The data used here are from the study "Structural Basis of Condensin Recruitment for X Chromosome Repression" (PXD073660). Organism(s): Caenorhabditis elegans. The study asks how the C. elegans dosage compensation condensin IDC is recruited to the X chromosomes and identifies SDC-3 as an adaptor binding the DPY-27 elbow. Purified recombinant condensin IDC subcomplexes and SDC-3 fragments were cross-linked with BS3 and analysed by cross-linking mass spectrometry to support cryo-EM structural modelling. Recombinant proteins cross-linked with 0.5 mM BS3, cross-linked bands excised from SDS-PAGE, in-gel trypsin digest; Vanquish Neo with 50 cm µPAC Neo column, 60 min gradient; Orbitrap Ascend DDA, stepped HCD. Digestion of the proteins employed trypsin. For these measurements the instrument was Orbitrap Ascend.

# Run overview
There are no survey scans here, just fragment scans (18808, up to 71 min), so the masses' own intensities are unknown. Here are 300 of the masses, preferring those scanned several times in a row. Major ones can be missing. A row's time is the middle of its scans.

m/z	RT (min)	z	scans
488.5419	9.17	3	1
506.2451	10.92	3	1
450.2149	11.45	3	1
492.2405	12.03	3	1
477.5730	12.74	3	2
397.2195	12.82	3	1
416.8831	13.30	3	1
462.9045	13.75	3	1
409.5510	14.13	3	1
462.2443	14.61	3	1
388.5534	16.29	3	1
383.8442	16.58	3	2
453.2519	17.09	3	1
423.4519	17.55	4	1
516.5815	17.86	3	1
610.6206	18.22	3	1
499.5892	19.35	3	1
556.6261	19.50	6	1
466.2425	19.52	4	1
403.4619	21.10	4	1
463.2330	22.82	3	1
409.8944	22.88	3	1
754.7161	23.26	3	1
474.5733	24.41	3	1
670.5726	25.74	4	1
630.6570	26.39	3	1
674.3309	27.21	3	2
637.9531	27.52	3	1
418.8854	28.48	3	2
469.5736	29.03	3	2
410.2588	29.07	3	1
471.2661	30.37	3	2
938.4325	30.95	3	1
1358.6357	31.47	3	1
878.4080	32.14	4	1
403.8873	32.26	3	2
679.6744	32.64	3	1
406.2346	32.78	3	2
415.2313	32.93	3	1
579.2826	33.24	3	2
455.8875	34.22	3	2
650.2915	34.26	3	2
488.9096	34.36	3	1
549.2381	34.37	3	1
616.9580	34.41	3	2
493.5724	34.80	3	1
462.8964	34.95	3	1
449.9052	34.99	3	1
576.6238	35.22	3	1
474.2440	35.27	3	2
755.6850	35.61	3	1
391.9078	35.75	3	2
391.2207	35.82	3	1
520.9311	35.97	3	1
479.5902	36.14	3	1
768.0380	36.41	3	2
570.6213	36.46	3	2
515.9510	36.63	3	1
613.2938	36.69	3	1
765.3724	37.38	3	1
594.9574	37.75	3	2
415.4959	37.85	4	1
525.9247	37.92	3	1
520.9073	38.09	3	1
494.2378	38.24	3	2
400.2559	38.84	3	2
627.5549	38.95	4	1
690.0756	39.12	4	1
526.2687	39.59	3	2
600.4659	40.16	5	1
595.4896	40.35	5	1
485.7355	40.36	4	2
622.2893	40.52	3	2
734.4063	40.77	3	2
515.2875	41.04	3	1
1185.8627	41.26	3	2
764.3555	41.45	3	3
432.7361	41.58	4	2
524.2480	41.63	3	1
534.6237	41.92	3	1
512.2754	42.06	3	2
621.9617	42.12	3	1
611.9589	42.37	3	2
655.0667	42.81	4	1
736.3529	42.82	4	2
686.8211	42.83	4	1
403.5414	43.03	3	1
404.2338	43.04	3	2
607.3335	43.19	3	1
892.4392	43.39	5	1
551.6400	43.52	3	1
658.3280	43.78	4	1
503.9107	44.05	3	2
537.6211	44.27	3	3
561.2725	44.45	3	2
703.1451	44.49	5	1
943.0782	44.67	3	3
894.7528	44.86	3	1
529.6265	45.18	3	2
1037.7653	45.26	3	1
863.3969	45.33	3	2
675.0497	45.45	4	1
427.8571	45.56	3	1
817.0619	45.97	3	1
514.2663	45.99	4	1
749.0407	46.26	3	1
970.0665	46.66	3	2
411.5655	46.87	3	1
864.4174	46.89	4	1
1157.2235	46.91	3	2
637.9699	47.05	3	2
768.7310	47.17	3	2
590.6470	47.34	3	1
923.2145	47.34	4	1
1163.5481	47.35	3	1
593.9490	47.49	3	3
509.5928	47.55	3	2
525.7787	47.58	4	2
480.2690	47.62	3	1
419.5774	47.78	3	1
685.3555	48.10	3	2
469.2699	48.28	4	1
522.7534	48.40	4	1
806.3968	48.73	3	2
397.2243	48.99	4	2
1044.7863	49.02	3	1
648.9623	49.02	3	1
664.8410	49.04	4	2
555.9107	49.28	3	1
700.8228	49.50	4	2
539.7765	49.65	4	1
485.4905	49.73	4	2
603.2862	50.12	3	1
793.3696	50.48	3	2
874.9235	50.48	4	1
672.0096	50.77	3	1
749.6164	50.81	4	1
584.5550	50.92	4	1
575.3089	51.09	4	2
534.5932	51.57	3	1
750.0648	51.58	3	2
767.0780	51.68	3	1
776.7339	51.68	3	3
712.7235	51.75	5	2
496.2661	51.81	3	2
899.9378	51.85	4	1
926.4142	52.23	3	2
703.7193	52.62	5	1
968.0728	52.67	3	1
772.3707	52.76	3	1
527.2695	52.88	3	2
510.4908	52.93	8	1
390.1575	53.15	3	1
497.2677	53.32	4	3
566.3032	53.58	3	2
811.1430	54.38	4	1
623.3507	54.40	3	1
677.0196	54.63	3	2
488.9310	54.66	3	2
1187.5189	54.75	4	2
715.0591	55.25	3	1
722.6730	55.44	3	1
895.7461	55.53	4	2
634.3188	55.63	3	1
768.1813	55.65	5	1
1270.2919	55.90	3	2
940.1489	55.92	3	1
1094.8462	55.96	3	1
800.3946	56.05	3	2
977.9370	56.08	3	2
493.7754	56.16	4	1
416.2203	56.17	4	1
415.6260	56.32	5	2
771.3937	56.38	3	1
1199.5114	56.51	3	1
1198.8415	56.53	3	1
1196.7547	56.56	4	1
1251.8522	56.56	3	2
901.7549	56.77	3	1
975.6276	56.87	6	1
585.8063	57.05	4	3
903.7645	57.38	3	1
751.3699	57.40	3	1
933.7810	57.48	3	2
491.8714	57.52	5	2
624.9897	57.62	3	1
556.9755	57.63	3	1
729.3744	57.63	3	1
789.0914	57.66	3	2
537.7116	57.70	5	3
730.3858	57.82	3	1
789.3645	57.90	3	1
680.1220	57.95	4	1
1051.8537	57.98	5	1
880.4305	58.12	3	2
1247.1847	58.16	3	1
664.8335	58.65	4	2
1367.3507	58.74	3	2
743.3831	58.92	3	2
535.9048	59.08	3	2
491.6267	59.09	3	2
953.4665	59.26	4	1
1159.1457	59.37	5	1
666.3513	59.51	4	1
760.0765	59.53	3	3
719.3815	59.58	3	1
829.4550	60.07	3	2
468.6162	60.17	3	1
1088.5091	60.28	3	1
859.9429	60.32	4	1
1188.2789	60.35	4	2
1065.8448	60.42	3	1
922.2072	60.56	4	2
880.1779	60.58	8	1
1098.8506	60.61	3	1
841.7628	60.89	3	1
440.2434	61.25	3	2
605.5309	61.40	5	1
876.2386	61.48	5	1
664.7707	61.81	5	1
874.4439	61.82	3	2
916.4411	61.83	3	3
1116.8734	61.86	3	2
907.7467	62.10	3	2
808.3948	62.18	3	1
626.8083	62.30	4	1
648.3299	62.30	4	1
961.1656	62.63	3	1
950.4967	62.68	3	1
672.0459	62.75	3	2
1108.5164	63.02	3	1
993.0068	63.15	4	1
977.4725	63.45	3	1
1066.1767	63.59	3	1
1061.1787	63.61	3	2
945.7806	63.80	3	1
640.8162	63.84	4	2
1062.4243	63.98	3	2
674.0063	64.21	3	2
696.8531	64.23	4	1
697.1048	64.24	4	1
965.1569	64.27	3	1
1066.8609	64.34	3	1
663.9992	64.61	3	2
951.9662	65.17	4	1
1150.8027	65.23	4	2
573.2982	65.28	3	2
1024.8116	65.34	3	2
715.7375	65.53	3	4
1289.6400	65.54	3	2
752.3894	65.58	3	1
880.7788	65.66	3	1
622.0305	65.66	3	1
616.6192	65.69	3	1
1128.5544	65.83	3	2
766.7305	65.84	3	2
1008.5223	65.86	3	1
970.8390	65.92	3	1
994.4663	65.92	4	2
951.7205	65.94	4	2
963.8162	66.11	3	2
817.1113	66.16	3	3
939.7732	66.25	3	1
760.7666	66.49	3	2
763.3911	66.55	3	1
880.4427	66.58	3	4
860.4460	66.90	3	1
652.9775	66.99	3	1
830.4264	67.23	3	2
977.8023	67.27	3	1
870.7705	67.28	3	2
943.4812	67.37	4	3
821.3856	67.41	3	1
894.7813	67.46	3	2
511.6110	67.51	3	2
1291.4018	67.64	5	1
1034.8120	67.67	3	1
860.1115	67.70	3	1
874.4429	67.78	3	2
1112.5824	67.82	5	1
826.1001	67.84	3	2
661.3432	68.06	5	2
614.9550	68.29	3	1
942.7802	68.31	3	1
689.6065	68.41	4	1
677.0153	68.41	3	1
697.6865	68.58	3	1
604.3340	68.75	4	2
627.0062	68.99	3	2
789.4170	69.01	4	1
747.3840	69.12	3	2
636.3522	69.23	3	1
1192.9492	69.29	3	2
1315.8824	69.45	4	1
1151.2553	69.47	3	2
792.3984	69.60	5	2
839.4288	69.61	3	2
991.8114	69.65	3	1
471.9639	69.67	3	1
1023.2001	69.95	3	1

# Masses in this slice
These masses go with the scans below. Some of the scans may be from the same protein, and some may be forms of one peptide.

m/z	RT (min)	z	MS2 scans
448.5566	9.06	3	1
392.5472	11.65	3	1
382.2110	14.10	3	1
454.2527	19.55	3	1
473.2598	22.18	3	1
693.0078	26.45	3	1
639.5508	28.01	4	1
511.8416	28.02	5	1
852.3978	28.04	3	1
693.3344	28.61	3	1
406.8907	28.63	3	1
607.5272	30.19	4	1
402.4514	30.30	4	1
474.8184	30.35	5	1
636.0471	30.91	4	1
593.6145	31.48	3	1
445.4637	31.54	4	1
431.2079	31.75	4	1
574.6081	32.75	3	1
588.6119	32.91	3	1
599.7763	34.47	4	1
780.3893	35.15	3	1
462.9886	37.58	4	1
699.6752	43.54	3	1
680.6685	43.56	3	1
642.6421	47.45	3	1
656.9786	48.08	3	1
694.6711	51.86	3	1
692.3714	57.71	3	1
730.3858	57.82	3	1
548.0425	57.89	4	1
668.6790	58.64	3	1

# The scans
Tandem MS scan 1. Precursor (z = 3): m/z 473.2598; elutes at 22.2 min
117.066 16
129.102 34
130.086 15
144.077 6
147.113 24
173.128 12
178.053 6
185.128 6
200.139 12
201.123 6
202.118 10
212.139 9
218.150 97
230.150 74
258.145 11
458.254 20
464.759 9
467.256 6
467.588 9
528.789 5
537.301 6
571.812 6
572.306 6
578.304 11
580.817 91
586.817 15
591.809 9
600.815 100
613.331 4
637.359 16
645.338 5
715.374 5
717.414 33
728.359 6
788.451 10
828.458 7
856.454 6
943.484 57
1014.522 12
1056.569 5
Proposed sequence: (cam)-SLSKDREVLDAK
Chance of being right: 40%
Other possibilities: none in contention
Source protein: Mitotic chromosome and X-chromosome-associated protein mix-1 (mix-1, Q09591), if the peptide is right
Fragment matches: 147.11 (y1), 218.15 (y2), 537.30 (y9(2+)), 580.82 (y10(2+)), 637.36 (y11(2+)), 258.15 (b2), 600.82 (b10(2+)), 129.10 (y1-H2O), 130.09 (y1-NH3), 200.14 (y2-H2O), 201.12 (y2-NH3), 1056.57 (y9-NH3), 528.79 (y9-NH3(2+)), 571.81 (y10-H2O(2+)), 572.31 (y10-NH3(2+)), 591.81 (b10-H2O(2+)), 117.07 (a1), 230.15 (a2), 467.26 (precursor-H2O(3+)), 467.59 (precursor-NH3(3+))

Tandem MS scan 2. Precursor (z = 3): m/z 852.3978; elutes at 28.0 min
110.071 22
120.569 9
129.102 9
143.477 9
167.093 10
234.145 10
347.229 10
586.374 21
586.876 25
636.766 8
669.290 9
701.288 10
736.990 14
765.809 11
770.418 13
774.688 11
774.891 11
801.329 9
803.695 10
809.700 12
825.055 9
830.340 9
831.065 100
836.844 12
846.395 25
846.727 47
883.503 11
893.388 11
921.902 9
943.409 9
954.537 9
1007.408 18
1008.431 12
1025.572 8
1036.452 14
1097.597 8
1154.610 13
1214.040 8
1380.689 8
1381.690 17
Proposed sequence: KM(ox)EESRDDQHEEAALSAAH(cam)LSK
Chance of being right: 30%
Other possibilities: none in contention
Source protein: Mitotic chromosome and X-chromosome-associated protein mix-1 (mix-1, Q09591), if the peptide is right
Fragment matches: 234.15 (y2), 347.23 (y3), 770.42 (y7), 883.50 (y8), 954.54 (y9), 1025.57 (y10), 1154.61 (y11), 774.89 (y14(2+)), 1214.04 (y21(2+)), 809.70 (y21(3+)), 1007.41 (b8), 636.77 (b10(2+)), 701.29 (b11(2+)), 765.81 (b12(2+)), 801.33 (b13(2+)), 836.84 (b14(2+)), 893.39 (b15(2+)), 129.10 (y1-H2O), 943.41 (b8-CH4SO), 831.07 (precursor-CH4SO(3+)), 846.40 (precursor-H2O(3+)), 846.73 (precursor-NH3(3+)), 110.07 (imm H)

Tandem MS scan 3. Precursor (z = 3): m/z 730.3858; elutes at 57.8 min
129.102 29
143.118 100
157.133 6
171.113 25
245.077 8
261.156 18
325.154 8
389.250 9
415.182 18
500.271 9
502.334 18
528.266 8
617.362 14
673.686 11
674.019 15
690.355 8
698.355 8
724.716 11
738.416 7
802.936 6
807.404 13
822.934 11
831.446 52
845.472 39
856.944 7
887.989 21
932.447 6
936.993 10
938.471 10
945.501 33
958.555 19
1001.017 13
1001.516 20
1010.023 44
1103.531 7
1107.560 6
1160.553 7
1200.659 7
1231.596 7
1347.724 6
Proposed sequence: GIEDLGEKFNQLDLDLKNK
Chance of being right: 99%
Other possibilities: none in contention
Source protein: Mitotic chromosome and X-chromosome-associated protein mix-1 (mix-1, Q09591)
Fragment matches: 261.16 (y2), 389.25 (y3), 502.33 (y4), 617.36 (y5), 845.47 (y7), 958.56 (y8), 1200.66 (y10), 1347.72 (y11), 738.42 (y12(2+)), 802.94 (y13(2+)), 831.45 (y14(2+)), 887.99 (y15(2+)), 945.50 (y16(2+)), 1010.02 (y17(2+)), 673.69 (y17(3+)), 171.11 (b2), 415.18 (b4), 528.27 (b5), 1103.53 (b10), 1231.60 (b11), 129.10 (y1-H2O), 822.93 (y14-NH3(2+)), 936.99 (y16-NH3(2+)), 1001.02 (y17-H2O(2+)), 1001.52 (y17-NH3(2+)), 143.12 (a2), 500.27 (a5), 724.72 (precursor-NH3(3+)), 245.08 (int ED), 674.02 (y17(3+) M+1)

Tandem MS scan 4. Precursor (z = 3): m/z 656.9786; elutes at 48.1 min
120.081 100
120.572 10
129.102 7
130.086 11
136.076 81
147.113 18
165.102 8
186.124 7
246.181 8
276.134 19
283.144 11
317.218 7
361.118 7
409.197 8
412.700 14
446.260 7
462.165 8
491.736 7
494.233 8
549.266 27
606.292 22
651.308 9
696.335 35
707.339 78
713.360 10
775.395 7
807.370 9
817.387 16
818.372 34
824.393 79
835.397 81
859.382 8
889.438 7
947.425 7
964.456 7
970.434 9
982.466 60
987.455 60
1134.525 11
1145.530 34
Proposed sequence: K(cam)YEAFQYFQTC(cam)EAVK
Chance of being right: 55%
Other possibilities: (cam)-KYEAFQYFQTC(cam)EAVK - 30%
Same sequence; the site is what is uncertain.
Source protein: Mitotic chromosome and X-chromosome-associated protein mix-1 (mix-1, Q09591)
Fragment matches, assuming the first: 147.11 (y1), 246.18 (y2), 317.22 (y3), 446.26 (y4), 606.29 (y5), 707.34 (y6), 835.40 (y7), 982.47 (y8), 491.74 (y8(2+)), 1145.53 (y9), 549.27 (b4), 696.34 (b5), 824.39 (b6), 412.70 (b6(2+)), 987.46 (b7), 494.23 (b7(2+)), 1134.53 (b8), 129.10 (y1-H2O), 130.09 (y1-NH3), 817.39 (y7-H2O), 818.37 (y7-NH3), 409.20 (y7-H2O(2+)), 964.46 (y8-H2O), 807.37 (b6-NH3), 970.43 (b7-NH3), 276.13 (int FQ), 361.12 (int C(cam)EA), 462.17 (int TC(cam)EA), 120.08 (imm F), 136.08 (imm Y)

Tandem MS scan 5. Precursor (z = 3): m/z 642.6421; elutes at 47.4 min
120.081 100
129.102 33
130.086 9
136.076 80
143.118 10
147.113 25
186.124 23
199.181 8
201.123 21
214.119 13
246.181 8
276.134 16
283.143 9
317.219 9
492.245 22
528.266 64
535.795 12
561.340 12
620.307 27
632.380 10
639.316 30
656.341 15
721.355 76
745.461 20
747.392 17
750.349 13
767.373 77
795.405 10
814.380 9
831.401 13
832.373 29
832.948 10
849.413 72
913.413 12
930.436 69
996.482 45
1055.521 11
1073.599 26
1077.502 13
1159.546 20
Proposed sequence: KYEAFQYFQTC(pam)EAVK
Chance of being right: 75%
Other possibilities: none in contention
Source protein: Mitotic chromosome and X-chromosome-associated protein mix-1 (mix-1, Q09591), if the peptide is right
Fragment matches: 147.11 (y1), 246.18 (y2), 317.22 (y3), 620.31 (y5), 721.36 (y6), 849.41 (y7), 996.48 (y8), 1159.55 (y9), 492.25 (b4), 639.32 (b5), 767.37 (b6), 930.44 (b7), 1077.50 (b8), 129.10 (y1-H2O), 130.09 (y1-NH3), 831.40 (y7-H2O), 750.35 (b6-NH3), 913.41 (b7-NH3), 276.13 (int FQ), 120.08 (imm F), 136.08 (imm Y)

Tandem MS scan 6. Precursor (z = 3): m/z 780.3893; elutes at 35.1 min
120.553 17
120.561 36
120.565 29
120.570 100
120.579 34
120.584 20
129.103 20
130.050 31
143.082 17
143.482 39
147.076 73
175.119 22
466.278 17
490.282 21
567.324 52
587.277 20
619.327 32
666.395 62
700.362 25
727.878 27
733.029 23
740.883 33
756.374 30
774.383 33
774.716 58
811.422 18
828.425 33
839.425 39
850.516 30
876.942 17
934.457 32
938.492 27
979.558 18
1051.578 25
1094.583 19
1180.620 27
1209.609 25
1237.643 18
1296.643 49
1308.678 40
Proposed sequence: AANSKDIQSQSDDEALVTKYR
Chance of being right: 99%
Other possibilities: none in contention
Source protein: Mitotic chromosome and X-chromosome-associated protein mix-1 (mix-1, Q09591)
Fragment matches: 175.12 (y1), 466.28 (y3), 567.32 (y4), 666.40 (y5), 850.52 (y7), 979.56 (y8), 490.28 (y8(2+)), 1094.58 (y9), 1209.61 (y10), 1296.64 (y11), 756.37 (y13(2+)), 876.94 (y15(2+)), 934.46 (y16(2+)), 733.03 (y19(3+)), 143.08 (b2), 587.28 (b6), 700.36 (b7), 828.43 (b8), 774.38 (precursor-H2O(3+)), 774.72 (precursor-NH3(3+))

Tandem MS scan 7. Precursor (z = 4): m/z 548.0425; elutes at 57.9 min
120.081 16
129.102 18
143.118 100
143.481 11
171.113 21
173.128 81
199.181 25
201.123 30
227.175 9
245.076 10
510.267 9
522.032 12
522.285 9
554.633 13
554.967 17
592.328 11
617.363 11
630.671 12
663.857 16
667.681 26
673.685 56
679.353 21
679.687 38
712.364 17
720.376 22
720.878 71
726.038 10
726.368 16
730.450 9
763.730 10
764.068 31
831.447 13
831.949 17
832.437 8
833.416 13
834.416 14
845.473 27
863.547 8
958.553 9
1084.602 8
Same neutral mass as scan 3, in a different charge state and at about the same time. The peaks in common include scan 3's b2, y5, y7, y8, y14(2+) and y17(3+).
Proposed sequence: GIEDLGEKFNQLDLDLKNK
Chance of being right: 90%
Other possibilities: none in contention
Source protein: Mitotic chromosome and X-chromosome-associated protein mix-1 (mix-1, Q09591)
Fragment matches: 617.36 (y5), 730.45 (y6), 845.47 (y7), 958.55 (y8), 831.45 (y14(2+)), 554.63 (y14(3+)), 592.33 (y15(3+)), 630.67 (y16(3+)), 673.69 (y17(3+)), 171.11 (b2), 129.10 (y1-H2O), 143.12 (a2), 120.08 (imm F), 554.97 (y14(3+) M+1), 831.95 (y14(2+) M+1)

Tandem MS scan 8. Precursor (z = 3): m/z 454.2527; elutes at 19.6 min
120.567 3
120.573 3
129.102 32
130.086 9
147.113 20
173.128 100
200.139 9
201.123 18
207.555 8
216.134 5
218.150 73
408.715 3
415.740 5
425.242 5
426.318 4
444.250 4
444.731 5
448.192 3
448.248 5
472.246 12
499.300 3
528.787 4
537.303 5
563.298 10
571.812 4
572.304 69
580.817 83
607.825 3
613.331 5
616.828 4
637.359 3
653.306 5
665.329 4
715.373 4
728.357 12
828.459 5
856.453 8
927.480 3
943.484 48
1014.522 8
Proposed sequence: SLSKDREVLDAK
Chance of being right: 99%
Other possibilities: none in contention
Source protein: Mitotic chromosome and X-chromosome-associated protein mix-1 (mix-1, Q09591)
Fragment matches: 147.11 (y1), 218.15 (y2), 415.74 (y7(2+)), 537.30 (y9(2+)), 580.82 (y10(2+)), 637.36 (y11(2+)), 425.24 (y11(3+)), 201.12 (b2), 408.72 (b7(2+)), 572.30 (b10(2+)), 607.83 (b11(2+)), 129.10 (y1-H2O), 130.09 (y1-NH3), 200.14 (y2-H2O), 528.79 (y9-NH3(2+)), 571.81 (y10-H2O(2+)), 563.30 (b10-H2O(2+)), 173.13 (a2), 448.25 (precursor-H2O(3+)), 216.13 (int SK)

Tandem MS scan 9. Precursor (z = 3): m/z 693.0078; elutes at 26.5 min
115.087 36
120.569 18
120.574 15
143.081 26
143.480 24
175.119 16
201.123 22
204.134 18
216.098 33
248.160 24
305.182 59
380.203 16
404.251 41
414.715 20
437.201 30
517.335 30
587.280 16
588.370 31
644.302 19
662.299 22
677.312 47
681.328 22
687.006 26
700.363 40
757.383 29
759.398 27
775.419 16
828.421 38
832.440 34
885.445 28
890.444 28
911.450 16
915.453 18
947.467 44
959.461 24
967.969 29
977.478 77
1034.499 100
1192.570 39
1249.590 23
Proposed sequence: no reliable match

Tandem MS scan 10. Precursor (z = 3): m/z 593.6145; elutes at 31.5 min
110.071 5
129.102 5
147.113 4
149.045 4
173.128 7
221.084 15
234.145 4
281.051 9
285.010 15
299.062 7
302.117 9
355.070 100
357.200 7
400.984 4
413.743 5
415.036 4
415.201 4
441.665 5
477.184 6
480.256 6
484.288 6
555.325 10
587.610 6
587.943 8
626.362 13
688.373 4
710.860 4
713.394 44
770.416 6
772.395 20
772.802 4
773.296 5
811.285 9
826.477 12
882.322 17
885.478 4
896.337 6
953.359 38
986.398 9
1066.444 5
Proposed sequence: DDQH(cam)EEAALSAAHLSK
Chance of being right: 40%
Other possibilities: DDQHEE(cam)AALSAAHLSK - 15%; DDQHE(cam)EAALSAAHLSK - 15%
Same sequence; the site is what is uncertain.
Source protein: Mitotic chromosome and X-chromosome-associated protein mix-1 (mix-1, Q09591), if the peptide is right
Fragment matches, assuming the first: 147.11 (y1), 234.15 (y2), 484.29 (y4), 555.33 (y5), 626.36 (y6), 713.39 (y7), 357.20 (y7(2+)), 826.48 (y8), 413.74 (y8(2+)), 710.86 (y13(2+)), 811.29 (b6), 882.32 (b7), 441.67 (b7(2+)), 953.36 (b8), 477.18 (b8(2+)), 1066.44 (b9), 129.10 (y1-H2O), 587.61 (precursor-H2O(3+)), 587.94 (precursor-NH3(3+)), 110.07 (imm H)

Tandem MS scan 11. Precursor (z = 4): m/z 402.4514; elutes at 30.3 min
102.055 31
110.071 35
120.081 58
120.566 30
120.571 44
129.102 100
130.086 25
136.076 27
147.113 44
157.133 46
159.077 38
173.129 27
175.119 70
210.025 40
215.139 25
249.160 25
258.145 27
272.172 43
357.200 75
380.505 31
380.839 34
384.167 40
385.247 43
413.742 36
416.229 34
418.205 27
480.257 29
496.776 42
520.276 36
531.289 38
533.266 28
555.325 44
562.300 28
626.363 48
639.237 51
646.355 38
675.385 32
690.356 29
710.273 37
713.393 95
Proposed sequence: DQHEEAALSAAHLSK
Chance of being right: 99%
Other possibilities: none in contention
Source protein: Mitotic chromosome and X-chromosome-associated protein mix-1 (mix-1, Q09591)
Fragment matches: 147.11 (y1), 555.33 (y5), 626.36 (y6), 713.39 (y7), 357.20 (y7(2+)), 413.74 (y8(2+)), 639.24 (b5), 710.27 (b6), 129.10 (y1-H2O), 130.09 (y1-NH3), 102.06 (imm E), 110.07 (imm H)

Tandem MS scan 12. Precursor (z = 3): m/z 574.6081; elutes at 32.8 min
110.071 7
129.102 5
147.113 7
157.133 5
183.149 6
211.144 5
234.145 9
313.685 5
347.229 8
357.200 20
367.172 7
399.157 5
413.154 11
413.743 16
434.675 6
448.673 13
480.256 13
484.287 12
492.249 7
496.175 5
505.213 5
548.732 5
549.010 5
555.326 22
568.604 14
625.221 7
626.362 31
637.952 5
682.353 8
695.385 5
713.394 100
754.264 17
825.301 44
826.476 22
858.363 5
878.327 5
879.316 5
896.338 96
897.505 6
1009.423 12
Against scan 11, this peptide measures about 115.03 Da heavier. Recurring here: scan 11's y1, y5, y6, y7, y7(2+) and y8(2+). Moved by the same mass: scan 11's b5 to 754.26 (b6 here), b6 to 825.30 (b7 here).
Proposed sequence: DDQHEEAALSAAHLSK
Chance of being right: 99%
Other possibilities: none in contention
Source protein: Mitotic chromosome and X-chromosome-associated protein mix-1 (mix-1, Q09591)
Fragment matches: 147.11 (y1), 234.15 (y2), 347.23 (y3), 484.29 (y4), 555.33 (y5), 626.36 (y6), 313.69 (y6(2+)), 713.39 (y7), 357.20 (y7(2+)), 826.48 (y8), 413.74 (y8(2+)), 682.35 (y13(2+)), 496.18 (b4), 625.22 (b5), 754.26 (b6), 825.30 (b7), 413.15 (b7(2+)), 896.34 (b8), 448.67 (b8(2+)), 1009.42 (b9), 505.21 (b9(2+)), 548.73 (b10(2+)), 129.10 (y1-H2O), 695.39 (y7-H2O), 878.33 (b8-H2O), 879.32 (b8-NH3), 568.60 (precursor-H2O(3+)), 367.17 (int SAAH), 110.07 (imm H)

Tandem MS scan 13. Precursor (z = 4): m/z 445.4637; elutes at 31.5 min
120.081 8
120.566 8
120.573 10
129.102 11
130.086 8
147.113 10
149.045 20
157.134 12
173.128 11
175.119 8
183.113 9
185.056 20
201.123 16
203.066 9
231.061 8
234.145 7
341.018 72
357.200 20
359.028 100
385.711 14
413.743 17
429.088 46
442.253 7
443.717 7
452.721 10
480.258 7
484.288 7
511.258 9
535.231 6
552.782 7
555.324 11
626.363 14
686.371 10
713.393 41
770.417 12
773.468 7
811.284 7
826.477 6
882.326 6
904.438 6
Proposed sequence: DDQH(cam)EEAALSAAHLSK
Chance of being right: 35%
Other possibilities: DDQHE(cam)EAALSAAHLSK - 15%; DDQHEE(cam)AALSAAHLSK - 15%
Same sequence; the site is what is uncertain.
Source protein: Mitotic chromosome and X-chromosome-associated protein mix-1 (mix-1, Q09591), if the peptide is right
Fragment matches, assuming the first: 147.11 (y1), 234.15 (y2), 484.29 (y4), 555.32 (y5), 626.36 (y6), 713.39 (y7), 357.20 (y7(2+)), 826.48 (y8), 413.74 (y8(2+)), 231.06 (b2), 811.28 (b6), 882.33 (b7), 129.10 (y1-H2O), 130.09 (y1-NH3), 203.07 (a2)

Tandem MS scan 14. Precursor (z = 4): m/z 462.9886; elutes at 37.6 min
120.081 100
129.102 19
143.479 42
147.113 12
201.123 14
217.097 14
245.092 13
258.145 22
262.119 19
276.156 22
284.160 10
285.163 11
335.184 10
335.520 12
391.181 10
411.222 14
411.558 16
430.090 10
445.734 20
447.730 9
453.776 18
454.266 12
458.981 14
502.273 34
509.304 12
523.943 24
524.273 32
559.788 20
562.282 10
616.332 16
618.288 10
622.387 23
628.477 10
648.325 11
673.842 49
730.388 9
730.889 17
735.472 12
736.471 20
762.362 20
Proposed sequence: FNQLDLDLKNKEDEK
Chance of being right: 99%
Other possibilities: none in contention
Source protein: Mitotic chromosome and X-chromosome-associated protein mix-1 (mix-1, Q09591)
Fragment matches: 147.11 (y1), 276.16 (y2), 391.18 (y3), 648.33 (y5), 762.36 (y6), 445.73 (y7(2+)), 502.27 (y8(2+)), 335.18 (y8(3+)), 559.79 (y9(2+)), 616.33 (y10(2+)), 411.22 (y10(3+)), 673.84 (y11(2+)), 730.39 (y12(2+)), 262.12 (b2), 618.29 (b5), 129.10 (y1-H2O), 258.15 (y2-H2O), 245.09 (b2-NH3), 120.08 (imm F), 411.56 (y10(3+) M+1)

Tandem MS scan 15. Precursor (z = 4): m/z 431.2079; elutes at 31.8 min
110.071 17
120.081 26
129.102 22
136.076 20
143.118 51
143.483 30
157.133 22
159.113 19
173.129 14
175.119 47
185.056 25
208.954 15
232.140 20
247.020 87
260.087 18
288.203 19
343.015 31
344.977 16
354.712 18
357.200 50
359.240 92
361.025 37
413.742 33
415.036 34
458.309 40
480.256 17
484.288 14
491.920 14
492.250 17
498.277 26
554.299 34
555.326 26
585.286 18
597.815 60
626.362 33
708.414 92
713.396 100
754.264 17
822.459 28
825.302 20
The same neutral mass as scan 12, in a different charge state. Shared peaks include that scan's b6, b7, y4, y5, y6, y7, y7(2+) and y8(2+).
Proposed sequence: DDQHEEAALSAAHLSK
Chance of being right: 90%
Other possibilities: none in contention
Source protein: Mitotic chromosome and X-chromosome-associated protein mix-1 (mix-1, Q09591)
Fragment matches: 484.29 (y4), 555.33 (y5), 626.36 (y6), 713.40 (y7), 357.20 (y7(2+)), 413.74 (y8(2+)), 754.26 (b6), 825.30 (b7), 129.10 (y1-H2O), 110.07 (imm H)

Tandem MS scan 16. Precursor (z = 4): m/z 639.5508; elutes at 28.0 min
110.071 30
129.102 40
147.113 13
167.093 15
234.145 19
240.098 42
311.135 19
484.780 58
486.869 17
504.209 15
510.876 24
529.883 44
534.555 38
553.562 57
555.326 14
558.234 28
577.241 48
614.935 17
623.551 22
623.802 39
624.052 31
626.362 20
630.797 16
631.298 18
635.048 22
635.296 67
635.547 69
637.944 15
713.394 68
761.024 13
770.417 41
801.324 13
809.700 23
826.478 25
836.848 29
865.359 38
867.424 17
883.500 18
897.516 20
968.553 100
Proposed sequence: KM(ox)EESRDDQH(cam)EEAALSAAHLSK
Chance of being right: 35%
Other possibilities: KM(ox)EESRDDQHE(cam)EAALSAAHLSK - 15%; KM(ox)EESRDDQHEE(cam)AALSAAHLSK - 15%
Same sequence; the site is what is uncertain.
Source protein: Mitotic chromosome and X-chromosome-associated protein mix-1 (mix-1, Q09591), if the peptide is right
Fragment matches, assuming the first: 147.11 (y1), 234.15 (y2), 555.33 (y5), 626.36 (y6), 713.39 (y7), 826.48 (y8), 897.52 (y9), 968.55 (y10), 484.78 (y10(2+)), 809.70 (y21(3+)), 311.14 (b5(2+)), 504.21 (b8(2+)), 486.87 (b11(3+)), 529.88 (b12(3+)), 553.56 (b13(3+)), 865.36 (b14(2+)), 577.24 (b14(3+)), 614.94 (b15(3+)), 129.10 (y1-H2O), 623.55 (precursor-CH4SO(4+)), 635.05 (precursor-H2O(4+)), 635.30 (precursor-NH3(4+)), 110.07 (imm H), 623.80 (precursor-CH4SO(4+) M+1), 624.05 (precursor-CH4SO(4+) M+2), 635.55 (precursor-NH3(4+) M+1)

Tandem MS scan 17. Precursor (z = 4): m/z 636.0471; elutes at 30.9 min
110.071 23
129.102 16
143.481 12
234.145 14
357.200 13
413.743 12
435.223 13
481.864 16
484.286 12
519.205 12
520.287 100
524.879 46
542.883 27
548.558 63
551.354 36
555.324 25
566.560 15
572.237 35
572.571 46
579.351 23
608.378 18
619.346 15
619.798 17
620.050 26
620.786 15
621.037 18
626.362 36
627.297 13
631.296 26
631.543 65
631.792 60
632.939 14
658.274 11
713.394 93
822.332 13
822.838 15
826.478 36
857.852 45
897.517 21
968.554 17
Proposed sequence: (carb)-KM(ox)EESRDDQHEEAALSAAHLSK
Chance of being right: 20%
Other possibilities: K(carb)M(ox)EESRDDQHEEAALSAAHLSK - 10%
Same sequence; the site is what is uncertain.
Source protein: Mitotic chromosome and X-chromosome-associated protein mix-1 (mix-1, Q09591), if the peptide is right
Fragment matches, assuming the first: 234.15 (y2), 484.29 (y4), 555.32 (y5), 626.36 (y6), 713.39 (y7), 357.20 (y7(2+)), 826.48 (y8), 413.74 (y8(2+)), 897.52 (y9), 968.55 (y10), 658.27 (b10(2+)), 822.84 (b13(2+)), 572.57 (b14(3+)), 129.10 (y1-H2O), 620.05 (precursor-CH4SO(4+)), 631.54 (precursor-H2O(4+)), 631.79 (precursor-NH3(4+)), 110.07 (imm H)

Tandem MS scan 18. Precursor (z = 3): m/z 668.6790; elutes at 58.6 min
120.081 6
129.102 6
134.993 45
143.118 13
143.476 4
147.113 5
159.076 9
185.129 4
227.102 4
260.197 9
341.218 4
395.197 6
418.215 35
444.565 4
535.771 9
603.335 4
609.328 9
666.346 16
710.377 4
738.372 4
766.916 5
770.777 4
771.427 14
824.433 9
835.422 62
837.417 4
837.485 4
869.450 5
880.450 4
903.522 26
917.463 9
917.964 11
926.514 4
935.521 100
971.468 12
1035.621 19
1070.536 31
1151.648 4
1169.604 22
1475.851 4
Proposed sequence: GIE(cam)DLGEKFNQLDLDLK
Chance of being right: 25%
Other possibilities: (cam)-GIEDLGEKFNQLDLDLK - 15%
Same sequence; the site is what is uncertain.
Source protein: Mitotic chromosome and X-chromosome-associated protein mix-1 (mix-1, Q09591), if the peptide is right
Fragment matches, assuming the first: 147.11 (y1), 260.20 (y2), 603.34 (y5), 710.38 (y12(2+)), 766.92 (y13(2+)), 824.43 (y14(2+)), 917.46 (y15(2+)), 129.10 (y1-H2O), 143.12 (a2), 120.08 (imm F), 917.96 (y15(2+) M+1)

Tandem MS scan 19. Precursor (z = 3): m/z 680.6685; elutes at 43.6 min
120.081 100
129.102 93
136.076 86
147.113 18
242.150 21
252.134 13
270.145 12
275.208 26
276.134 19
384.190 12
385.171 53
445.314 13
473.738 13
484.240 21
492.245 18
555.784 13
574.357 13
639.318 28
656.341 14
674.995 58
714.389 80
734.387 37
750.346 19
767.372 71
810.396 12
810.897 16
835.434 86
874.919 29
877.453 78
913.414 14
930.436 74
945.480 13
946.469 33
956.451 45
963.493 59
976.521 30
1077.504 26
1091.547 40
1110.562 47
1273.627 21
Proposed sequence: KYEAFQYFQTC(cam)EAVKK
Chance of being right: 99%
Other possibilities: none in contention
Source protein: Mitotic chromosome and X-chromosome-associated protein mix-1 (mix-1, Q09591)
Fragment matches: 147.11 (y1), 275.21 (y2), 445.31 (y4), 574.36 (y5), 734.39 (y6), 835.43 (y7), 963.49 (y8), 1110.56 (y9), 555.78 (y9(2+)), 1273.63 (y10), 810.40 (y13(2+)), 874.92 (y14(2+)), 956.45 (y15(2+)), 492.25 (b4), 639.32 (b5), 767.37 (b6), 384.19 (b6(2+)), 930.44 (b7), 1077.50 (b8), 129.10 (y1-H2O), 945.48 (y8-H2O), 946.47 (y8-NH3), 473.74 (y8-NH3(2+)), 750.35 (b6-NH3), 913.41 (b7-NH3), 675.00 (precursor-NH3(3+)), 276.13 (int FQ), 120.08 (imm F), 136.08 (imm Y), 810.90 (y13(2+) M+1)

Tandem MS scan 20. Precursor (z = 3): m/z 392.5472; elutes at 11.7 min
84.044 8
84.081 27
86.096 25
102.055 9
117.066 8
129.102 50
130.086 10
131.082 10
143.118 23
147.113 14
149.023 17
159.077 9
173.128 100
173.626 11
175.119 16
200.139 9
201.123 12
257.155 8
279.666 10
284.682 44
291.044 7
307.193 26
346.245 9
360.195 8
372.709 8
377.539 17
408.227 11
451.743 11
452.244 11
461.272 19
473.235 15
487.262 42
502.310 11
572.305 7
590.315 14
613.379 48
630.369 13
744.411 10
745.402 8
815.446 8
Proposed sequence: SAK(cam)EIEDAKK
Chance of being right: 50%
Other possibilities: SAKE(cam)IEDAKK - 20%
Same sequence; the site is what is uncertain.
Source protein: Mitotic chromosome and X-chromosome-associated protein mix-1 (mix-1, Q09591), if the peptide is right
Fragment matches, assuming the first: 147.11 (y1), 346.25 (y3), 173.63 (y3(2+)), 461.27 (y4), 590.32 (y5), 159.08 (b2), 473.24 (b4), 129.10 (y1-H2O), 130.09 (y1-NH3), 572.31 (y5-H2O), 131.08 (a2), 84.04 (imm E-H2O), 84.08 (imm K-NH3), 86.10 (imm L/I), 102.06 (imm E)

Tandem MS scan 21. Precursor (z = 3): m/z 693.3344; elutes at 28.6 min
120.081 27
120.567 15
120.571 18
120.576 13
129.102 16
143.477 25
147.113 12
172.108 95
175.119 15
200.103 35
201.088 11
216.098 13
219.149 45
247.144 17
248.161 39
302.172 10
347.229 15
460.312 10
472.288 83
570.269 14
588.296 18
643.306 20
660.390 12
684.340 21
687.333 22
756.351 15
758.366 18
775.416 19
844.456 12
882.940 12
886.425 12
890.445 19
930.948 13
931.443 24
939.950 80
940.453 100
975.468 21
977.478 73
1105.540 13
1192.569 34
Proposed sequence: AANSK(cm)DIQSQSDDEALVTK
Chance of being right: 45%
Other possibilities: none in contention
Source protein: Mitotic chromosome and X-chromosome-associated protein mix-1 (mix-1, Q09591), if the peptide is right
Fragment matches: 147.11 (y1), 248.16 (y2), 347.23 (y3), 460.31 (y4), 660.39 (y6), 775.42 (y7), 890.45 (y8), 977.48 (y9), 1105.54 (y10), 1192.57 (y11), 758.37 (b7), 886.43 (b8), 129.10 (y1-H2O), 687.33 (precursor-H2O(3+))

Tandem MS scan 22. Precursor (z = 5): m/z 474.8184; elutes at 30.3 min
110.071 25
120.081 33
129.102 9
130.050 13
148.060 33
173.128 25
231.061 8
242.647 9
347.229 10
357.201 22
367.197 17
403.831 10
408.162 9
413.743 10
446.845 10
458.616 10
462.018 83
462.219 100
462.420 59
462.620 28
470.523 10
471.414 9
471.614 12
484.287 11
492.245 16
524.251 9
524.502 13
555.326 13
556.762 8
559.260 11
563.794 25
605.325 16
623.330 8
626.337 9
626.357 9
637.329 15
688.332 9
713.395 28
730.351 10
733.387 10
Compared with scan 15, the neutral mass is about 648.25 Da heavier. Recurring here: scan 15's y4, y5, y6, y7, y7(2+) and y8(2+).
Proposed sequence: M(ox)EESRDDQHEEAALSAAHLSK
Chance of being right: 90%
Other possibilities: none in contention
Source protein: Mitotic chromosome and X-chromosome-associated protein mix-1 (mix-1, Q09591)
Fragment matches: 347.23 (y3), 484.29 (y4), 242.65 (y4(2+)), 555.33 (y5), 626.36 (y6), 713.40 (y7), 357.20 (y7(2+)), 413.74 (y8(2+)), 129.10 (y1-H2O), 462.02 (precursor-CH4SO(5+)), 471.41 (precursor-NH3(5+)), 110.07 (imm H), 462.22 (precursor-CH4SO(5+) M+1), 462.42 (precursor-CH4SO(5+) M+2), 462.62 (precursor-CH4SO(5+) M+3), 471.61 (precursor-NH3(5+) M+1)

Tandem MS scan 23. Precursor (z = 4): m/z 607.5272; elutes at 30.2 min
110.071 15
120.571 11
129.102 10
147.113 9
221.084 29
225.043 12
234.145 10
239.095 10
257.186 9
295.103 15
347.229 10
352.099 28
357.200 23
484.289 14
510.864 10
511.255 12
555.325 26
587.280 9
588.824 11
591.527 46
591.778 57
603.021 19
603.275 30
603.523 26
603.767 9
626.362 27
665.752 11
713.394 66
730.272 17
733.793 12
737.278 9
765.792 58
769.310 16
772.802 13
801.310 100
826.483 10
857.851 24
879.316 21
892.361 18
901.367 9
Proposed sequence: M(ox)EESRDDQH(cam)EEAALSAAHLSK
Chance of being right: 40%
Other possibilities: M(ox)EESRDDQHE(cam)EAALSAAHLSK - 15%; (cam)-M(ox)EESRDDQHEEAALSAAHLSK - 10%
Same sequence; the site is what is uncertain.
Source protein: Mitotic chromosome and X-chromosome-associated protein mix-1 (mix-1, Q09591), if the peptide is right
Fragment matches, assuming the first: 147.11 (y1), 234.15 (y2), 347.23 (y3), 484.29 (y4), 555.33 (y5), 626.36 (y6), 713.39 (y7), 357.20 (y7(2+)), 826.48 (y8), 879.32 (b7), 665.75 (b10(2+)), 730.27 (b11(2+)), 765.79 (b12(2+)), 510.86 (b12(3+)), 801.31 (b13(2+)), 857.85 (b14(2+)), 901.37 (b15(2+)), 129.10 (y1-H2O), 892.36 (b15-H2O(2+)), 591.53 (precursor-CH4SO(4+)), 603.02 (precursor-H2O(4+)), 603.28 (precursor-NH3(4+)), 110.07 (imm H), 591.78 (precursor-CH4SO(4+) M+1), 603.52 (precursor-NH3(4+) M+1)

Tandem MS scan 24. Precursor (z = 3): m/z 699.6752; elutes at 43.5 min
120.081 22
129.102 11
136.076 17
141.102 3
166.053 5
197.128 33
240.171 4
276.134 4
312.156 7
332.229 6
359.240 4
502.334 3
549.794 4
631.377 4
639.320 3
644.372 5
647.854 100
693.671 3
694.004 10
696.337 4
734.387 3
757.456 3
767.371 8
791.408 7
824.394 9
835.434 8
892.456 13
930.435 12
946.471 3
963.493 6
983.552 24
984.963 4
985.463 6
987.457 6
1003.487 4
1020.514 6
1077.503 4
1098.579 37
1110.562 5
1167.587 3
Relative to scan 19, the neutral mass is about 57.02 Da heavier. Recurring here: scan 19's b5, b6, b7 and b8. Shifted by that mass: that scan's y2 to 332.23, y4 to 502.33, y5 to 631.38, y6 to 791.41, y7 to 892.46.
Proposed sequence: KYEAFQYFQTC(cam)EAVK(cam)K
Chance of being right: 70%
Other possibilities: none in contention
Source protein: Mitotic chromosome and X-chromosome-associated protein mix-1 (mix-1, Q09591), if the peptide is right
Fragment matches: 332.23 (y2), 502.33 (y4), 631.38 (y5), 791.41 (y6), 892.46 (y7), 1020.51 (y8), 1167.59 (y9), 984.96 (y15(2+)), 639.32 (b5), 767.37 (b6), 930.44 (b7), 1077.50 (b8), 129.10 (y1-H2O), 1003.49 (y8-NH3), 693.67 (precursor-H2O(3+)), 694.00 (precursor-NH3(3+)), 120.08 (imm F), 136.08 (imm Y), 985.46 (y15(2+) M+1)

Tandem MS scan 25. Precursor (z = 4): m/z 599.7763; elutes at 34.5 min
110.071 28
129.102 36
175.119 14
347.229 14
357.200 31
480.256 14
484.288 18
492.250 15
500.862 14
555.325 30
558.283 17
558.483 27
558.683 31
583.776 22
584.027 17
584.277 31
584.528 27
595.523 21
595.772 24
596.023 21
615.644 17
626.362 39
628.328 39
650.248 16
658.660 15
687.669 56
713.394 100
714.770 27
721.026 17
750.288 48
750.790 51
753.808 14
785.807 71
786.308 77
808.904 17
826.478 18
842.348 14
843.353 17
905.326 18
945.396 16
Against scan 22, this peptide measures about 26.02 Da heavier. Recurring here: scan 22's y3, y4, y5, y6, y7 and y7(2+).
Proposed sequence: (+26)-M(ox)EESRDDQHEEAALSAAHLSK
Chance of being right: 80%
Other possibilities: none in contention
Source protein: Mitotic chromosome and X-chromosome-associated protein mix-1 (mix-1, Q09591), if the peptide is right
Fragment matches: 347.23 (y3), 484.29 (y4), 555.33 (y5), 626.36 (y6), 713.39 (y7), 357.20 (y7(2+)), 826.48 (y8), 905.33 (b7), 650.25 (b10(2+)), 714.77 (b11(2+)), 750.29 (b12(2+)), 785.81 (b13(2+)), 842.35 (b14(2+)), 129.10 (y1-H2O), 583.78 (precursor-CH4SO(4+)), 595.52 (precursor-NH3(4+)), 110.07 (imm H), 584.03 (precursor-CH4SO(4+) M+1), 584.28 (precursor-CH4SO(4+) M+2), 584.53 (precursor-CH4SO(4+) M+3), 595.77 (precursor-NH3(4+) M+1), 596.02 (precursor-NH3(4+) M+2), 750.79 (b12(2+) M+1), 786.31 (b13(2+) M+1)

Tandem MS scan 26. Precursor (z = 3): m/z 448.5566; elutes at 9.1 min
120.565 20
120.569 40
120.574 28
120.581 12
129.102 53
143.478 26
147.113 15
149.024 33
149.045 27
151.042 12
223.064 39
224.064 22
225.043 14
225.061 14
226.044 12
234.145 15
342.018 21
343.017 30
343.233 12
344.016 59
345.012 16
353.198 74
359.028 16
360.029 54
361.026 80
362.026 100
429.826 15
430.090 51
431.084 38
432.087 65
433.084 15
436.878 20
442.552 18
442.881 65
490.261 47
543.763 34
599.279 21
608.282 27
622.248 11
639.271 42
Proposed sequence: KEHEDSKAANSK
Chance of being right: 99%
Other possibilities: none in contention
Source protein: Mitotic chromosome and X-chromosome-associated protein mix-1 (mix-1, Q09591)
Fragment matches: 147.11 (y1), 234.15 (y2), 490.26 (y5), 353.20 (y7(2+)), 543.76 (y10(2+)), 608.28 (y11(2+)), 639.27 (b5), 599.28 (b11(2+)), 129.10 (y1-H2O), 120.57 (b2-H2O(2+)), 622.25 (b5-NH3), 442.55 (precursor-H2O(3+)), 442.88 (precursor-NH3(3+))

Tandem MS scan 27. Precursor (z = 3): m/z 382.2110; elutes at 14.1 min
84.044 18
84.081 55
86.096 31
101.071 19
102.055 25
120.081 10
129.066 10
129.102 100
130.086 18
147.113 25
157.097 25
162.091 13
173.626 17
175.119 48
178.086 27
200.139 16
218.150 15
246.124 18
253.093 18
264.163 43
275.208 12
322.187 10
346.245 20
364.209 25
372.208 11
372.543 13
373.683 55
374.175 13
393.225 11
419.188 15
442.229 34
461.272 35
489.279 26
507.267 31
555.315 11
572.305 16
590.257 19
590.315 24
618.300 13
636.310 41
Proposed sequence: (+26)-SAKEIEDAKK
Chance of being right: 85%
Other possibilities: none in contention
Source protein: Mitotic chromosome and X-chromosome-associated protein mix-1 (mix-1, Q09591)
Fragment matches: 147.11 (y1), 275.21 (y2), 346.25 (y3), 173.63 (y3(2+)), 461.27 (y4), 590.32 (y5), 157.10 (b3(2+)), 442.23 (b4), 555.32 (b5), 129.10 (y1-H2O), 130.09 (y1-NH3), 572.31 (y5-H2O), 84.04 (imm E-H2O), 84.08 (imm K-NH3), 86.10 (imm L/I), 102.06 (imm E)

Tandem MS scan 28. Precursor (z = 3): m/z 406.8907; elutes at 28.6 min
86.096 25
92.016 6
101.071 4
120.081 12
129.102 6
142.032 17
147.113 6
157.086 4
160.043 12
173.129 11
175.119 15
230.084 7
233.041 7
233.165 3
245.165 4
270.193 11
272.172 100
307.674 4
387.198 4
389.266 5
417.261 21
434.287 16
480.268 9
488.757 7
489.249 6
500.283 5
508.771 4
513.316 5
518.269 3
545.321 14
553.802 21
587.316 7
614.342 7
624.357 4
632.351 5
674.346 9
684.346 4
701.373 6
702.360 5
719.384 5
Proposed sequence: RIFQSSIDPR
Chance of being right: 99%
Other possibilities: none in contention
Source protein: Mitotic chromosome and X-chromosome-associated protein mix-1 (mix-1, Q09591)
Fragment matches: 175.12 (y1), 272.17 (y2), 387.20 (y3), 500.28 (y4), 587.32 (y5), 674.35 (y6), 270.19 (b2), 417.26 (b3), 545.32 (b4), 632.35 (b5), 719.38 (b6), 614.34 (b5-H2O), 307.67 (b5-H2O(2+)), 701.37 (b6-H2O), 702.36 (b6-NH3), 389.27 (a3), 86.10 (imm L/I), 101.07 (imm Q), 120.08 (imm F)

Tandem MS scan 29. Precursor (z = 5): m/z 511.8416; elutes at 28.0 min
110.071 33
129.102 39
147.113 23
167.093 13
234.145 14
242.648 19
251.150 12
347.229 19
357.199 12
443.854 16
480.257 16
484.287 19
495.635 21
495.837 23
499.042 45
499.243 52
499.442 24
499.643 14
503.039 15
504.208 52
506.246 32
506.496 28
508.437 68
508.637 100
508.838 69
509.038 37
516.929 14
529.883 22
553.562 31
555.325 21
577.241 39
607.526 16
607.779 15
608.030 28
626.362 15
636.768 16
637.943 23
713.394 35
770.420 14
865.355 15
Proposed sequence: KM(ox)EESRDDQHE(cam)EAALSAAHLSK
Chance of being right: 30%
Other possibilities: KM(ox)EESRDDQHEE(cam)AALSAAHLSK - 30%; KM(ox)EESRDDQH(cam)EEAALSAAHLSK - 5%
Same sequence; the site is what is uncertain.
Source protein: Mitotic chromosome and X-chromosome-associated protein mix-1 (mix-1, Q09591), if the peptide is right
Fragment matches, assuming the first: 147.11 (y1), 234.15 (y2), 347.23 (y3), 484.29 (y4), 242.65 (y4(2+)), 555.33 (y5), 626.36 (y6), 713.39 (y7), 357.20 (y7(2+)), 516.93 (y14(3+)), 504.21 (b8(2+)), 636.77 (b10(2+)), 529.88 (b12(3+)), 553.56 (b13(3+)), 865.36 (b14(2+)), 577.24 (b14(3+)), 129.10 (y1-H2O), 499.04 (precursor-CH4SO(5+)), 508.44 (precursor-NH3(5+)), 251.15 (int HL), 110.07 (imm H), 499.24 (precursor-CH4SO(5+) M+1), 499.44 (precursor-CH4SO(5+) M+2), 499.64 (precursor-CH4SO(5+) M+3), 508.64 (precursor-NH3(5+) M+1), 508.84 (precursor-NH3(5+) M+2), 509.04 (precursor-NH3(5+) M+3)

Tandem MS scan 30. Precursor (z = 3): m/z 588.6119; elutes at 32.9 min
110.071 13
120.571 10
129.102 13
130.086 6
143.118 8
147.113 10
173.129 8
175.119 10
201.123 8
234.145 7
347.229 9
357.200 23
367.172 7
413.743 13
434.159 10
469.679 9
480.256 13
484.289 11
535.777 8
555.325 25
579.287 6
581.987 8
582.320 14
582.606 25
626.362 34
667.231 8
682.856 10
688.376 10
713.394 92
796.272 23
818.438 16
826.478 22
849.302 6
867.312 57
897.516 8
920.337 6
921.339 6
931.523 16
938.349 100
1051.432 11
Against scan 15, this peptide measures about 42.01 Da heavier. The peaks in common include that scan's y4, y5, y6, y7, y7(2+) and y8(2+). Moved by the same mass: scan 15's b6 to 796.27, b7 to 867.31.
Proposed sequence: (ac)-DDQHEEAALSAAHLSK
Chance of being right: 85%
Other possibilities: none in contention
Source protein: Mitotic chromosome and X-chromosome-associated protein mix-1 (mix-1, Q09591)
Fragment matches: 147.11 (y1), 234.15 (y2), 347.23 (y3), 484.29 (y4), 555.33 (y5), 626.36 (y6), 713.39 (y7), 357.20 (y7(2+)), 826.48 (y8), 413.74 (y8(2+)), 897.52 (y9), 667.23 (b5), 796.27 (b6), 867.31 (b7), 434.16 (b7(2+)), 938.35 (b8), 469.68 (b8(2+)), 1051.43 (b9), 129.10 (y1-H2O), 130.09 (y1-NH3), 849.30 (b7-H2O), 920.34 (b8-H2O), 582.61 (precursor-H2O(3+)), 173.13 (int LS-CO), 201.12 (int LS), 367.17 (int SAAH), 110.07 (imm H), 921.34 (b8-H2O M+1)

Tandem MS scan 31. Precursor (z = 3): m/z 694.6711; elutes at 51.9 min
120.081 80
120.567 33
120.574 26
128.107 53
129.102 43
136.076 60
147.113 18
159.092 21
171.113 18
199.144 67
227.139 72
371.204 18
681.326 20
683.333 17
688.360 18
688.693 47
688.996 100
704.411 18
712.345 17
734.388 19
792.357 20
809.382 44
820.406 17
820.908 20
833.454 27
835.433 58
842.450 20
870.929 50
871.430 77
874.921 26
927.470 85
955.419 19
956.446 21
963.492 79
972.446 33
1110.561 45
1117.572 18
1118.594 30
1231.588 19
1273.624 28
Relative to scan 19, the neutral mass is about 42.01 Da heavier. The peaks in common include that scan's y1, y6, y7, y8, y9, y10, y14(2+) and y15(2+). Moved by the same mass: that scan's b5 to 681.33, b6 to 809.38, b7 to 972.45.
Proposed sequence: (ac)-KYEAFQYFQTC(cam)EAVKK
Chance of being right: 90%
Other possibilities: none in contention
Source protein: Mitotic chromosome and X-chromosome-associated protein mix-1 (mix-1, Q09591)
Fragment matches: 147.11 (y1), 734.39 (y6), 835.43 (y7), 963.49 (y8), 1110.56 (y9), 1273.62 (y10), 874.92 (y14(2+)), 956.45 (y15(2+)), 171.11 (b1), 681.33 (b5), 809.38 (b6), 972.45 (b7), 129.10 (y1-H2O), 792.36 (b6-NH3), 955.42 (b7-NH3), 689.00 (precursor-NH3(3+)), 120.08 (imm F), 136.08 (imm Y)

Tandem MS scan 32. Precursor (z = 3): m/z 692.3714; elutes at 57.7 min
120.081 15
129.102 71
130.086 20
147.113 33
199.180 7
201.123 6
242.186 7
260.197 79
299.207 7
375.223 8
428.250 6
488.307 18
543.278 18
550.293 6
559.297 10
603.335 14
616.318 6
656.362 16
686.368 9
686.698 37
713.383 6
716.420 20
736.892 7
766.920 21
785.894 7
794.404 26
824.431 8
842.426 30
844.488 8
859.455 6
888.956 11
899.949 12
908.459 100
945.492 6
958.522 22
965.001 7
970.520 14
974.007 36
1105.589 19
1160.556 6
Proposed sequence: KGIEDLGEKFNQLDLDLK
Chance of being right: 99%
Other possibilities: none in contention
Source protein: Mitotic chromosome and X-chromosome-associated protein mix-1 (mix-1, Q09591)
Fragment matches: 147.11 (y1), 260.20 (y2), 375.22 (y3), 488.31 (y4), 603.34 (y5), 716.42 (y6), 958.52 (y8), 1105.59 (y9), 766.92 (y13(2+)), 824.43 (y14(2+)), 888.96 (y15(2+)), 945.49 (y16(2+)), 974.01 (y17(2+)), 299.21 (b3), 428.25 (b4), 543.28 (b5), 656.36 (b6), 713.38 (b7), 842.43 (b8), 970.52 (b9), 559.30 (b10(2+)), 616.32 (b11(2+)), 736.89 (b13(2+)), 794.40 (b14(2+)), 908.46 (b16(2+)), 965.00 (b17(2+)), 129.10 (y1-H2O), 130.09 (y1-NH3), 242.19 (y2-H2O), 550.29 (b10-H2O(2+)), 785.89 (b14-NH3(2+)), 899.95 (b16-NH3(2+)), 686.37 (precursor-H2O(3+)), 686.70 (precursor-NH3(3+)), 120.08 (imm F)

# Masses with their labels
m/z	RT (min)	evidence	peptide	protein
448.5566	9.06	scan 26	KEHEDSKAANSK	mix-1
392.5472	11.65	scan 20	SAK(cam)EIEDAKK (only a guess)	mix-1, if the peptide is right
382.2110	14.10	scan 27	(+26)-SAKEIEDAKK	mix-1
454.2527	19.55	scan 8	SLSKDREVLDAK	mix-1
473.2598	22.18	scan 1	(cam)-SLSKDREVLDAK (only a guess)	mix-1, if the peptide is right
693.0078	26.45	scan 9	unknown	-
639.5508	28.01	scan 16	KM(ox)EESRDDQH(cam)EEAALSAAHLSK (only a guess)	mix-1, if the peptide is right
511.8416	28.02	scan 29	KM(ox)EESRDDQHE(cam)EAALSAAHLSK (only a guess)	mix-1, if the peptide is right
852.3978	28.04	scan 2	KM(ox)EESRDDQHEEAALSAAH(cam)LSK (only a guess)	mix-1, if the peptide is right
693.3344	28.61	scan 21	AANSK(cm)DIQSQSDDEALVTK (only a guess)	mix-1, if the peptide is right
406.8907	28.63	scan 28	RIFQSSIDPR	mix-1
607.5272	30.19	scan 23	M(ox)EESRDDQH(cam)EEAALSAAHLSK (only a guess)	mix-1, if the peptide is right
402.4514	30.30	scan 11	DQHEEAALSAAHLSK	mix-1
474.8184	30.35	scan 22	M(ox)EESRDDQHEEAALSAAHLSK	mix-1
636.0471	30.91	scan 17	(carb)-KM(ox)EESRDDQHEEAALSAAHLSK (only a guess)	mix-1, if the peptide is right
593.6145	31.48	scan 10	DDQH(cam)EEAALSAAHLSK (only a guess)	mix-1, if the peptide is right
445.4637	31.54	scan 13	DDQH(cam)EEAALSAAHLSK (only a guess)	mix-1, if the peptide is right
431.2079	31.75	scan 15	DDQHEEAALSAAHLSK	mix-1
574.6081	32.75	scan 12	DDQHEEAALSAAHLSK	mix-1
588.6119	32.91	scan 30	(ac)-DDQHEEAALSAAHLSK	mix-1
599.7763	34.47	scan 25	(+26)-M(ox)EESRDDQHEEAALSAAHLSK (uncertain)	mix-1, if the peptide is right
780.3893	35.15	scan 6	AANSKDIQSQSDDEALVTKYR	mix-1
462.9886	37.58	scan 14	FNQLDLDLKNKEDEK	mix-1
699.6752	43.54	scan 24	KYEAFQYFQTC(cam)EAVK(cam)K (uncertain)	mix-1, if the peptide is right
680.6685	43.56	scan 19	KYEAFQYFQTC(cam)EAVKK	mix-1
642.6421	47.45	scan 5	KYEAFQYFQTC(pam)EAVK (uncertain)	mix-1, if the peptide is right
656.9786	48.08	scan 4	K(cam)YEAFQYFQTC(cam)EAVK (site uncertain)	mix-1
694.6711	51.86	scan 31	(ac)-KYEAFQYFQTC(cam)EAVKK	mix-1
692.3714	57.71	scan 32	KGIEDLGEKFNQLDLDLK	mix-1
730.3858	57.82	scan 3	GIEDLGEKFNQLDLDLKNK	mix-1
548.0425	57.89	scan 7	GIEDLGEKFNQLDLDLKNK	mix-1
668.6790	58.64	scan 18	GIE(cam)DLGEKFNQLDLDLK (only a guess)	mix-1, if the peptide is right

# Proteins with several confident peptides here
- Scans 3, 4, 6, 7, 8, 11, 12, 14, 15, 19, 22, 26, 27, 28, 30, 31 and 32: 13 peptides of Mitotic chromosome and X-chromosome-associated protein mix-1 (mix-1, Q09591). These scans cover residues 198-207, 234-282, 285-305, 336-347 and 349-376 of its 1244 residues. Scans 1, 2, 5, 10, 13, 16, 17, 18, 20, 21, 23, 24, 25 and 29 may belong here too.